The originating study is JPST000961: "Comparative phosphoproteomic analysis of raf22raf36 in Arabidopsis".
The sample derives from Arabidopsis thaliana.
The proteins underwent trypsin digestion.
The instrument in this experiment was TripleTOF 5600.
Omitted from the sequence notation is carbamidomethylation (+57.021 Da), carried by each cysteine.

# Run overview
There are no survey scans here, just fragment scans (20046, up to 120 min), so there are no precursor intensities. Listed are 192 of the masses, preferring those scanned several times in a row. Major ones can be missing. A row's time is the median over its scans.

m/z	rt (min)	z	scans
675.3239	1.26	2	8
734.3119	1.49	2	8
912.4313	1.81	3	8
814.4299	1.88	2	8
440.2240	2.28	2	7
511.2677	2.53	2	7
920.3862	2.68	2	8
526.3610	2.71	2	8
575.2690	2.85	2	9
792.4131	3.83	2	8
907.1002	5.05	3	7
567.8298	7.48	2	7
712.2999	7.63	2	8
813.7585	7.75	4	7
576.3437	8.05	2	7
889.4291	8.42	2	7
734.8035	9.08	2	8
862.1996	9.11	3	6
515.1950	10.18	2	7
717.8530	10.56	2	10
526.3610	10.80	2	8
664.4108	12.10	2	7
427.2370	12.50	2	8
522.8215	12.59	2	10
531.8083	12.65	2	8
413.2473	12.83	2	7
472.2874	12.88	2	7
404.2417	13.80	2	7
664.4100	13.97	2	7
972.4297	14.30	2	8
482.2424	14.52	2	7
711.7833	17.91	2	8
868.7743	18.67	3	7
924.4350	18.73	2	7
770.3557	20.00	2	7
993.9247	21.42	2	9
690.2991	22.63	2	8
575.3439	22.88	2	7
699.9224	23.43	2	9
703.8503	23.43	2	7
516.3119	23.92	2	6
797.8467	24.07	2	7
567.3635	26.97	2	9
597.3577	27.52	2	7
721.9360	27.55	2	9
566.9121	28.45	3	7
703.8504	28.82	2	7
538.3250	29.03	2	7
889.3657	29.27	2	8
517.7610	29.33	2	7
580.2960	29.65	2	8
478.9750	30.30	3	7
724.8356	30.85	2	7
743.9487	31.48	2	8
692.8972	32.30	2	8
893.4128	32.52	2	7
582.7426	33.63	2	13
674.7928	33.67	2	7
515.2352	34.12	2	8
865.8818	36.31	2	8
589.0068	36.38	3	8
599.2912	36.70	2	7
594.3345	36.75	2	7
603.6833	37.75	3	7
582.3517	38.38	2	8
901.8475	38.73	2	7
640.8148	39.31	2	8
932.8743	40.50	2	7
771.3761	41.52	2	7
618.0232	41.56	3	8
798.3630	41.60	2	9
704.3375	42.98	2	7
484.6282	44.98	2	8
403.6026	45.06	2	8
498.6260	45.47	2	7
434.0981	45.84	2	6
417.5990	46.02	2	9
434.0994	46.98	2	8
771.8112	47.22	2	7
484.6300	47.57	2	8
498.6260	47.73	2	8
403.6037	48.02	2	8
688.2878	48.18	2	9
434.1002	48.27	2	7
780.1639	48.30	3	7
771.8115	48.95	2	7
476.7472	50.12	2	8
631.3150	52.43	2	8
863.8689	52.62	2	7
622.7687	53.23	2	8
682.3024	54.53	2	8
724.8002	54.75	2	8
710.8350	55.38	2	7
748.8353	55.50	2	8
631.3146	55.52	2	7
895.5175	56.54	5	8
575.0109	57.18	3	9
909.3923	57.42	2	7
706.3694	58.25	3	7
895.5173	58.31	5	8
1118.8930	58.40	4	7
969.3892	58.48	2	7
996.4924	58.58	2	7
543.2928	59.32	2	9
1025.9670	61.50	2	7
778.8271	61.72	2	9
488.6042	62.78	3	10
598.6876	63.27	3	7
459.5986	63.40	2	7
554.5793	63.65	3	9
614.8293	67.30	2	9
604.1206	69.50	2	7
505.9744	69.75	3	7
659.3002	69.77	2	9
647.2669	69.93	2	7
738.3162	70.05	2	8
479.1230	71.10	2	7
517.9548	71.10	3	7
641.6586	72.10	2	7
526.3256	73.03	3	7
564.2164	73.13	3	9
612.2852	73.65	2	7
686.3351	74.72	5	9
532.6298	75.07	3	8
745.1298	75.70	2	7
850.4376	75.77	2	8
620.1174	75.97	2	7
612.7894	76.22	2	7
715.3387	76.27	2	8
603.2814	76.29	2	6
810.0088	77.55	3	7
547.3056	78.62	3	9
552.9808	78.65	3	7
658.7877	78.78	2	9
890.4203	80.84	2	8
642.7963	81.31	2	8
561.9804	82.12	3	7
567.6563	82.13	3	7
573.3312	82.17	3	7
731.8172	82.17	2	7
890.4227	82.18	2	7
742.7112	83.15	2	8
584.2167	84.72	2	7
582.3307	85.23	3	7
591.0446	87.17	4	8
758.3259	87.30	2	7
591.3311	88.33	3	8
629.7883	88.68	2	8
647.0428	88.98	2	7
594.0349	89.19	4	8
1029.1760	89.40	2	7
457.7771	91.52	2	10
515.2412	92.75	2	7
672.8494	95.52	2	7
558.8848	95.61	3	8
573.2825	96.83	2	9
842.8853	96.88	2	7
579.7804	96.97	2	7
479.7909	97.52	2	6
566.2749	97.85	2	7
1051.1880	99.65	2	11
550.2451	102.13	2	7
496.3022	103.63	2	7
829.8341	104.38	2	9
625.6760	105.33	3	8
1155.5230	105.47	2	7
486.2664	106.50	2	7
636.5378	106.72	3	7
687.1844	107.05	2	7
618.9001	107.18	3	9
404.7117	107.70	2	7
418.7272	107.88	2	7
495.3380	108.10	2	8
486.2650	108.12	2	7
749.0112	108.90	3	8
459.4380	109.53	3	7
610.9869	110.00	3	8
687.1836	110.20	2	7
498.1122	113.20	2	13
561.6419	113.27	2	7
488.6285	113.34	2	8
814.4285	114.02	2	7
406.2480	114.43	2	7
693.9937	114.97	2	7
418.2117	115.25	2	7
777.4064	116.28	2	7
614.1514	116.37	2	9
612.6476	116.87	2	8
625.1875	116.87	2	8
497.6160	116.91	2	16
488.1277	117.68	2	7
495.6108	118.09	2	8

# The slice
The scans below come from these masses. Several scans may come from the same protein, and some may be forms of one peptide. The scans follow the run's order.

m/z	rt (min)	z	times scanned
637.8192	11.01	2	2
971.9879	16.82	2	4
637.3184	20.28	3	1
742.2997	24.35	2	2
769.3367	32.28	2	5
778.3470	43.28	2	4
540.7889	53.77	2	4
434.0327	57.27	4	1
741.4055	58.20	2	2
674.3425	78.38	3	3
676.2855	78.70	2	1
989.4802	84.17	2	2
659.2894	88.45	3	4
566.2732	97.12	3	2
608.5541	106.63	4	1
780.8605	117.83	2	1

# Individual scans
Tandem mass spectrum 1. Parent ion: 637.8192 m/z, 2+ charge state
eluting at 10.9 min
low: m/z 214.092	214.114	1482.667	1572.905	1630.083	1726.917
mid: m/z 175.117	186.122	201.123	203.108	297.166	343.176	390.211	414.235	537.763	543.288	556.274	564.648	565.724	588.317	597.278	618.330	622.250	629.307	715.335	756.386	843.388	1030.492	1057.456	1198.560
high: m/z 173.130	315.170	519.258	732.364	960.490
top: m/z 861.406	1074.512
Identified fragments:
m/z 175.12: y_1
m/z 390.21: y_3
m/z 519.26: y_4
m/z 618.33: y_5
m/z 732.36: y_6
m/z 861.41: y_7
m/z 960.49: y_8
m/z 1074.51: y_9
m/z 537.76: y_9^2+
m/z 201.12: b_2
m/z 315.17: b_3
m/z 414.24: b_4
m/z 543.29: b_5
m/z 756.39: b_7
m/z 715.34: y_6-NH3
m/z 843.39: y_7-H2O
m/z 173.13: a_2
m/z 629.31: precursor-NH3^2+
Candidate sequences:
1. SINVENVETNR, probability 99%

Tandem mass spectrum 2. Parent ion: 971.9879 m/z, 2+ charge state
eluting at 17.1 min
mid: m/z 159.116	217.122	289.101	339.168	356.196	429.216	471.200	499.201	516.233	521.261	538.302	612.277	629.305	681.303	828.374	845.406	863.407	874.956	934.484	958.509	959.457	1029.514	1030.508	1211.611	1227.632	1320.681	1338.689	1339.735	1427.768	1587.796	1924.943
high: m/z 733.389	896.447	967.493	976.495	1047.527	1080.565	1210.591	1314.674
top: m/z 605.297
Identified fragments:
m/z 605.30: y_6
m/z 733.39: y_7
m/z 896.45: y_8
m/z 967.49: y_9
m/z 1080.57: y_10
m/z 1227.63: y_11
m/z 1314.67: y_12
m/z 1427.77: y_13
m/z 1587.80: y_14
m/z 356.20: b_3
m/z 516.23: b_4
m/z 629.31: b_5
m/z 863.41: b_7
m/z 976.50: b_8
m/z 1047.53: b_9
m/z 1210.59: b_10
m/z 1338.69: b_11
m/z 934.48: b_16^2+
m/z 339.17: b_3-NH3
m/z 499.20: b_4-NH3
m/z 612.28: b_5-NH3
m/z 845.41: b_7-H2O
m/z 959.46: b_8-NH3
m/z 1029.51: b_9-H2O
m/z 1030.51: b_9-NH3
m/z 1320.68: b_11-H2O
m/z 874.96: b_15-H2O^2+
m/z 429.22: internal-PPSF
Candidate sequences:
1. QVQCISFIAYKPPSFTG, probability 99%

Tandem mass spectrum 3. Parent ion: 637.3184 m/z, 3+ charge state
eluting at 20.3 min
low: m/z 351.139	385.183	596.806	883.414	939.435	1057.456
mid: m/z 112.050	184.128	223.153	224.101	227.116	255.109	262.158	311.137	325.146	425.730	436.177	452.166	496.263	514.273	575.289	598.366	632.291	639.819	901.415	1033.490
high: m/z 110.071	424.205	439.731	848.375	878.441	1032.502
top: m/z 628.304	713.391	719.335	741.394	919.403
Identified fragments:
m/z 575.29: y_5
m/z 632.29: y_6
m/z 719.34: y_7
m/z 848.38: y_8
m/z 919.40: y_9
m/z 1032.50: y_10
m/z 628.30: b_5
m/z 741.39: b_6
m/z 878.44: b_7
m/z 439.73: b_7^2+
m/z 496.26: b_8^2+
m/z 639.82: b_11^2+
m/z 901.42: y_9-H2O
m/z 255.11: b_2-NH3
m/z 713.39: a_6
m/z 110.07: imm H
Candidate sequences:
1. DRLENIHIAESGPSESR, probability 99%

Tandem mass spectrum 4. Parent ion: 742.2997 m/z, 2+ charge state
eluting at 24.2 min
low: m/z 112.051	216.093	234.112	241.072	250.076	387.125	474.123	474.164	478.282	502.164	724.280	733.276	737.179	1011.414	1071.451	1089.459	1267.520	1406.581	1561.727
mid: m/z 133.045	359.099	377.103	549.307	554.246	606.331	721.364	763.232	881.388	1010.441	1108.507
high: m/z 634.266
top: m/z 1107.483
Identified fragments:
m/z 478.28: y_4
m/z 549.31: y_5
m/z 606.33: y_6
m/z 721.36: y_7
m/z 881.39: y_8
m/z 1010.44: y_9
m/z 1107.48: y_10
m/z 554.25: y_10^2+
m/z 1267.52: y_11
m/z 634.27: y_11^2+
m/z 474.16: b_4
m/z 763.23: b_6
m/z 1089.46: y_10-H2O
m/z 359.10: b_3-H2O
Candidate sequences:
1. DTCPECDGAGFVR, probability 99%

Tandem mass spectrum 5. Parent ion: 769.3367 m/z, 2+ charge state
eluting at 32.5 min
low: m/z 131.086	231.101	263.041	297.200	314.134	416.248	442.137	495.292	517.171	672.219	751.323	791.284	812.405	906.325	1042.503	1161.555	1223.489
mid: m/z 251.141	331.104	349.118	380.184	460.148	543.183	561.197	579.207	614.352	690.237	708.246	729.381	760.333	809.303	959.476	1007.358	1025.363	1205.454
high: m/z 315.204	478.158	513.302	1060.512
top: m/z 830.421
Identified fragments: -
Candidate sequences: no confident match

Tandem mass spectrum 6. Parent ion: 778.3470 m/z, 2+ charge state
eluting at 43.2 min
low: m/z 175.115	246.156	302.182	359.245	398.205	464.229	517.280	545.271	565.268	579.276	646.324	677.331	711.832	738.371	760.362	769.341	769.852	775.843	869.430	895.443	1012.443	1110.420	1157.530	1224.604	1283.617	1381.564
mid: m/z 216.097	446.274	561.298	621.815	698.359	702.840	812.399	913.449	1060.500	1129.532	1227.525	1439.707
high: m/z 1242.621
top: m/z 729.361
Identified fragments:
m/z 246.16: y_2
m/z 359.25: y_3
m/z 446.27: y_4
m/z 561.30: y_5
m/z 698.36: y_6
m/z 812.40: y_7
m/z 913.45: y_8
m/z 1060.50: y_9
m/z 1227.53: y_10
m/z 216.10: b_2
m/z 1110.42: b_9
m/z 1381.56: b_12
m/z 895.44: y_8-H2O
m/z 1129.53: y_10-H3PO4
m/z 565.27: y_10-H3PO4^2+
m/z 1242.62: y_11-H3PO4
m/z 621.82: y_11-H3PO4^2+
m/z 398.21: b_4-H3PO4
m/z 545.27: b_5-H3PO4
m/z 646.32: b_6-H3PO4
m/z 760.36: b_7-H3PO4
m/z 1012.44: b_9-H3PO4
m/z 1283.62: b_12-H3PO4
m/z 729.36: precursor-H3PO4^2+
m/z 769.34: precursor-H2O^2+
Candidate sequences:
1. SQLS[+79.9663]FTNHDSLAR, probability 99%

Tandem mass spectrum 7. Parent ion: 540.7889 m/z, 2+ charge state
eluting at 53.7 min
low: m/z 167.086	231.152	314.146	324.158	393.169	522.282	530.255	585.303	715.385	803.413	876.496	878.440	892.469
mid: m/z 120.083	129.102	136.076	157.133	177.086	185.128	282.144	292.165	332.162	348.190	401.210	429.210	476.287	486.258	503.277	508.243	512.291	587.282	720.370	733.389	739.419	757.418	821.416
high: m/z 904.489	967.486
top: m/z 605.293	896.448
Compared with scan 2, this peptide measures about 862.40 Da lighter. Shared peaks include that scan's y_6, y_7, y_8 and y_9. Shifted by that mass, divided by the ion's charge: that scan's b_9 to 185.13 (b_2 here), b_10 to 348.19 (b_3 here), b_11 to 476.29 (b_4 here), b_16^2+ to 503.28 (b_9^2+ here).
Identified fragments:
m/z 177.09: y_2
m/z 324.16: y_3
m/z 508.24: y_5
m/z 605.29: y_6
m/z 733.39: y_7
m/z 896.45: y_8
m/z 967.49: y_9
m/z 185.13: b_2
m/z 348.19: b_3
m/z 476.29: b_4
m/z 757.42: b_7
m/z 904.49: b_8
m/z 503.28: b_9^2+
m/z 393.17: y_4-H2O
m/z 587.28: y_6-H2O
m/z 715.39: y_7-H2O
m/z 878.44: y_8-H2O
m/z 739.42: b_7-H2O
m/z 157.13: a_2
m/z 876.50: a_8
m/z 282.14: internal-PPS
m/z 292.17: internal-YK
m/z 314.15: internal-PSF-H2O
m/z 332.16: internal-PSF
m/z 429.21: internal-PPSF
m/z 120.08: imm F
m/z 136.08: imm Y
Candidate sequences:
1. IAYKPPSFTG, probability 99%

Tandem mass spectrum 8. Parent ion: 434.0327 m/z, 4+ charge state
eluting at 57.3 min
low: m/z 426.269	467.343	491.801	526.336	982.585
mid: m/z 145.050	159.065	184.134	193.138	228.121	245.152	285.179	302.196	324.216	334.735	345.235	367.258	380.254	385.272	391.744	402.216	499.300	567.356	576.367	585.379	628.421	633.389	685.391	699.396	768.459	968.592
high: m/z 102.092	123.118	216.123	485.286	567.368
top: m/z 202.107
Identified fragments: -
Candidate sequences: unknown

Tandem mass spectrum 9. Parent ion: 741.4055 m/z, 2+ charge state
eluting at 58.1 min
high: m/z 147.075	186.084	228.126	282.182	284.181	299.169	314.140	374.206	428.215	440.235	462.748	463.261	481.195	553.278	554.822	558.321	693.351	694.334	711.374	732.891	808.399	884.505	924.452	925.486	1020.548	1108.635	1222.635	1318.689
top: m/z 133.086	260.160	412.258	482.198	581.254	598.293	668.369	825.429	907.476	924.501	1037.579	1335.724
Identified fragments:
m/z 147.08: y_1
m/z 260.16: y_2
m/z 374.21: y_3
m/z 558.32: y_5
m/z 884.51: y_8
m/z 314.14: b_3
m/z 598.29: b_6
m/z 711.37: b_7
m/z 825.43: b_8
m/z 924.50: b_9
m/z 1037.58: b_10
m/z 1222.64: b_12
m/z 1335.72: b_13
m/z 428.22: y_4-NH3
m/z 482.20: b_5-NH3
m/z 581.25: b_6-NH3
m/z 693.35: b_7-H2O
m/z 694.33: b_7-NH3
m/z 808.40: b_8-NH3
m/z 907.48: b_9-NH3
m/z 1020.55: b_10-NH3
m/z 1318.69: b_13-NH3
m/z 732.89: precursor-NH3^2+
m/z 299.17: internal-IAN
Candidate sequences:
1. QNANAVLNVIANLQ, probability 99%

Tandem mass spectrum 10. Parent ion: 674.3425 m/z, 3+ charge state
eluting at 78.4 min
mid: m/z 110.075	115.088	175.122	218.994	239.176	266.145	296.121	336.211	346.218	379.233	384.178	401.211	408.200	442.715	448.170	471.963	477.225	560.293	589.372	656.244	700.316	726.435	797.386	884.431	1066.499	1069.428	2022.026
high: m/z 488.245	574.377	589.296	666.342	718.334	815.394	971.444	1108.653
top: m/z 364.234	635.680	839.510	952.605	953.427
Identified fragments:
m/z 175.12: y_1
m/z 401.21: y_3
m/z 488.25: y_4
m/z 589.30: y_5
m/z 718.33: y_6
m/z 815.39: y_7
m/z 408.20: y_7^2+
m/z 1069.43: y_9
m/z 364.23: b_3
m/z 574.38: b_5
m/z 336.21: b_6^2+
m/z 839.51: b_8
m/z 952.61: b_9
m/z 700.32: y_6-H2O
m/z 797.39: y_7-H2O
m/z 442.72: y_8-H3PO4^2+
m/z 971.44: y_9-H3PO4
m/z 346.22: b_3-H2O
m/z 1108.65: b_11-H3PO4
m/z 379.23: internal-LPPA
m/z 589.37: internal-PLPPAL
Candidate sequences:
1. LIHPLPPALSS[+79.9663]PETSPER, probability 95%

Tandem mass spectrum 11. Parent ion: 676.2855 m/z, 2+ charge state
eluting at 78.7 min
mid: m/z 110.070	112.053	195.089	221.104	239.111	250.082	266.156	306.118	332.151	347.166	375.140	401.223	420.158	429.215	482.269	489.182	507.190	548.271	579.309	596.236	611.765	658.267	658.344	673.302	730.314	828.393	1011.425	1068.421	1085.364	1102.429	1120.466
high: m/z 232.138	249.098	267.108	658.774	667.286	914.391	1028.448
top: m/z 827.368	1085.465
Identified fragments:
m/z 232.14: y_2
m/z 347.17: y_3
m/z 673.30: y_5
m/z 730.31: y_6
m/z 827.37: y_7
m/z 914.39: y_8
m/z 1028.45: y_9
m/z 1085.47: y_10
m/z 611.77: y_11^2+
m/z 267.11: b_2
m/z 1011.43: y_9-NH3
m/z 1068.42: y_10-NH3
m/z 249.10: b_2-H2O
m/z 306.12: b_3-H2O
m/z 420.16: b_4-H2O
m/z 507.19: b_5-H2O
m/z 1102.43: b_10-H2O
m/z 239.11: a_2
m/z 667.29: precursor-H2O^2+
m/z 195.09: internal-HG
m/z 596.24: internal-PGYYD
m/z 110.07: imm H
Candidate sequences:
1. EHGNSPGYYDGR, probability 99%

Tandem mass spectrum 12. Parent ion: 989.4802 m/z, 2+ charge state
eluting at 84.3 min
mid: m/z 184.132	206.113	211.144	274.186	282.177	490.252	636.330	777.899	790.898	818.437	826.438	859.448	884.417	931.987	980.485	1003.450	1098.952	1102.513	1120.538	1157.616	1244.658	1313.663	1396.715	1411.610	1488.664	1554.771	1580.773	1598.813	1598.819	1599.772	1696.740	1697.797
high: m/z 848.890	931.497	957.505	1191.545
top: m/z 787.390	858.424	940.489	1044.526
Identified fragments:
m/z 274.19: y_2
m/z 787.39: y_7
m/z 858.42: y_8
m/z 957.51: y_9
m/z 1044.53: y_10
m/z 1157.62: y_11
m/z 1244.66: y_12
m/z 848.89: y_16^2+
m/z 884.42: y_17^2+
m/z 211.14: b_2
m/z 282.18: b_3
m/z 1120.54: b_11
m/z 1191.55: b_12
m/z 1313.66: y_13-H3PO4
m/z 1598.81: y_16-H3PO4
m/z 636.33: b_7-H3PO4
m/z 1003.45: b_10-H2O
m/z 1102.51: b_11-H2O
m/z 940.49: precursor-H3PO4^2+
m/z 980.49: precursor-H2O^2+
Candidate sequences:
1. PLAPSTS[+79.9663]SLSVAPAESEVR, probability 70%
2. PLAPS[+79.9663]TSSLSVAPAESEVR, probability 15%
3. PLAPST[+79.9663]SSLSVAPAESEVR, probability 10%

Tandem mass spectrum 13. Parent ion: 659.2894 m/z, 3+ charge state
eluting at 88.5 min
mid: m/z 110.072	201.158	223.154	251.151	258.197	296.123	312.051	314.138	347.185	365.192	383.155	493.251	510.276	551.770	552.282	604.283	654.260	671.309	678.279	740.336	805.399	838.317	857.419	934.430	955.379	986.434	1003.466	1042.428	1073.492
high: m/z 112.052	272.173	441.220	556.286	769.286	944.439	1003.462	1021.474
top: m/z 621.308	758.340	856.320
Identified fragments:
m/z 272.17: y_2
m/z 654.26: y_5
m/z 769.29: y_6
m/z 856.32: y_7
m/z 955.38: y_8
m/z 1042.43: y_9
m/z 678.28: y_12^2+
m/z 251.15: b_2
m/z 365.19: b_3
m/z 493.25: b_4
m/z 621.31: b_5
m/z 805.40: b_7
m/z 934.43: b_8
m/z 1021.47: b_9
m/z 604.28: b_11^2+
m/z 556.29: y_5-H3PO4
m/z 671.31: y_6-H3PO4
m/z 758.34: y_7-H3PO4
m/z 838.32: y_7-H2O
m/z 857.42: y_8-H3PO4
m/z 944.44: y_9-H3PO4
m/z 1073.49: y_10-H3PO4
m/z 347.19: b_3-H2O
m/z 1003.46: b_9-H2O
m/z 551.77: b_10-H2O^2+
m/z 223.15: a_2
m/z 110.07: imm H
Candidate sequences:
1. HLNQQPSESVSDSQS[+79.9663]PR, probability 95%

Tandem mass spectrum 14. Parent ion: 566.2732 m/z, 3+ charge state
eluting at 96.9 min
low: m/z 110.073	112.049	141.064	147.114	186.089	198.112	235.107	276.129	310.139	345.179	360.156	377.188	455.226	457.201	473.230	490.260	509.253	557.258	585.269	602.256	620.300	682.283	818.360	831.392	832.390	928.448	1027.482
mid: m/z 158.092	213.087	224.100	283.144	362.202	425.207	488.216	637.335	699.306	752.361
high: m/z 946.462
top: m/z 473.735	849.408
Identified fragments: -
Candidate sequences: none found
Several fragments fit a peptide of similar m/z: NAPPDFQNTK (2+, m/z 566.27): y_1 147.11, b_2 186.09, y_3 362.20, y_4 490.26, y_5 637.34, y_6 752.36, y_7 849.41, y_8 946.46

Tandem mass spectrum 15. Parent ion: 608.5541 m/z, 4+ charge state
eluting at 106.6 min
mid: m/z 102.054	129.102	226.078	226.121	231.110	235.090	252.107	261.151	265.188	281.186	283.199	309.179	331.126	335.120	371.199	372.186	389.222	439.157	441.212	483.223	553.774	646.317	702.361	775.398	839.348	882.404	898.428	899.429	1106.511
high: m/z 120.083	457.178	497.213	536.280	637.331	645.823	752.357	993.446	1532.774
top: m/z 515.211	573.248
Identified fragments:
m/z 261.15: y_2
m/z 389.22: y_3
m/z 536.28: y_4
m/z 637.33: y_5
m/z 752.36: y_6
m/z 899.43: y_7
m/z 331.13: b_3
m/z 993.45: b_9
m/z 1106.51: b_10
m/z 553.77: b_10^2+
m/z 645.82: b_12^2+
m/z 702.36: b_13^2+
m/z 1532.77: b_14
m/z 129.10: y_1-H2O
m/z 372.19: y_3-NH3
m/z 882.40: y_7-NH3
m/z 441.21: y_7-H2O^2+
m/z 839.35: b_8-NH3
m/z 252.11: internal-NH
m/z 102.05: imm E
m/z 120.08: imm F
Candidate sequences:
1. TNDGKPENHILAIEFDTFQNK, probability 99%

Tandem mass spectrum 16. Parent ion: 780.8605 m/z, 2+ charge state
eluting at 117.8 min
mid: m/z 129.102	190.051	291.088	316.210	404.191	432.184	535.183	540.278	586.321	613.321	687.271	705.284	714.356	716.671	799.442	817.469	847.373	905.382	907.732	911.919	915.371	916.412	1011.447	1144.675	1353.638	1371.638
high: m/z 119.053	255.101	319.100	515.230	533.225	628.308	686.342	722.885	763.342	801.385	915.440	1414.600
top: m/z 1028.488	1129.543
Identified fragments:
m/z 540.28: y_4
m/z 714.36: y_6
m/z 801.39: y_7
m/z 1028.49: y_9
m/z 1129.54: y_10
m/z 686.34: y_12^2+
m/z 190.05: b_1
m/z 319.10: b_2
m/z 432.18: b_3
m/z 533.23: b_4
m/z 847.37: b_7
m/z 1414.60: b_12
m/z 129.10: y_1-H2O
m/z 1144.68: y_11-H3PO4
m/z 628.31: b_5-H2O
m/z 916.41: b_8-H2O
m/z 404.19: a_3
Candidate sequences:
1. [+42.0106]-M[+15.9949]ELTLNSSSS[+79.9663]LIK, probability 55%
2. [+42.0106]-M[+15.9949]ELTLNS[+79.9663]SSSLIK, probability 15%
3. [+42.0106]-M[+15.9949]ELTLNSSS[+79.9663]SLIK, probability 15%
4. [+42.0106]-M[+15.9949]ELTLNSS[+79.9663]SSLIK, probability 10%

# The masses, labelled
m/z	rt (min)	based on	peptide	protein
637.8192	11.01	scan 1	SINVENVETNR	FBA8
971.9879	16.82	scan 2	QVQCISFIAYKPPSFTG	RBCS-1A
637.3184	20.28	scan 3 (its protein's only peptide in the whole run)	DRLENIHIAESGPSESR	F15D2.27 (rests on one peptide)
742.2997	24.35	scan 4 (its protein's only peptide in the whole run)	DTCPECDGAGFVR	Transmembrane protein (A0A654FXJ4) (rests on one peptide)
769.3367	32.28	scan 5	unknown	-
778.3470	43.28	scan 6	SQLS[+79.9663]FTNHDSLAR	BHLH128
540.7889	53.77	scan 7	IAYKPPSFTG	RBCS-1A
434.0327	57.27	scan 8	unknown	-
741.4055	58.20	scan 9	QNANAVLNVIANLQ	AED3
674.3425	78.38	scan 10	LIHPLPPALSS[+79.9663]PETSPER	BSL2
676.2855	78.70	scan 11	EHGNSPGYYDGR	RBCS-1A
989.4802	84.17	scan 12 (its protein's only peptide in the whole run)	PLAPSTS[+79.9663]SLSVAPAESEVR (site uncertain)	F15D2.27 (rests on one peptide)
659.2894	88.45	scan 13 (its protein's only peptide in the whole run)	HLNQQPSESVSDSQS[+79.9663]PR	BSD domain-containing protein (A0A5S9YII7) (rests on one peptide)
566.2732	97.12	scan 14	unknown	-
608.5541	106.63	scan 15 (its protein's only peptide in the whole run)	TNDGKPENHILAIEFDTFQNK	At3g16530 (rests on one peptide)
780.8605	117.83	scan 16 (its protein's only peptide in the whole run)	[+42.0106]-M[+15.9949]ELTLNSSSS[+79.9663]LIK (site uncertain)	BAM3 (rests on one peptide)

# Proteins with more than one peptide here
- Scans 2, 7 and 11: 3 peptides of Ribulose bisphosphate carboxylase small subunit 1A, chloroplastic (RBCS-1A, P10795). These scans cover residues 109-120 and 164-180 of its 180 residues.
- Scans 3 and 12: 2 peptides of Uncharacterized protein F15D2.27 (F15D2.27, Q9C7R5). These scans cover residues 269-287 and 304-320 of its 858 residues.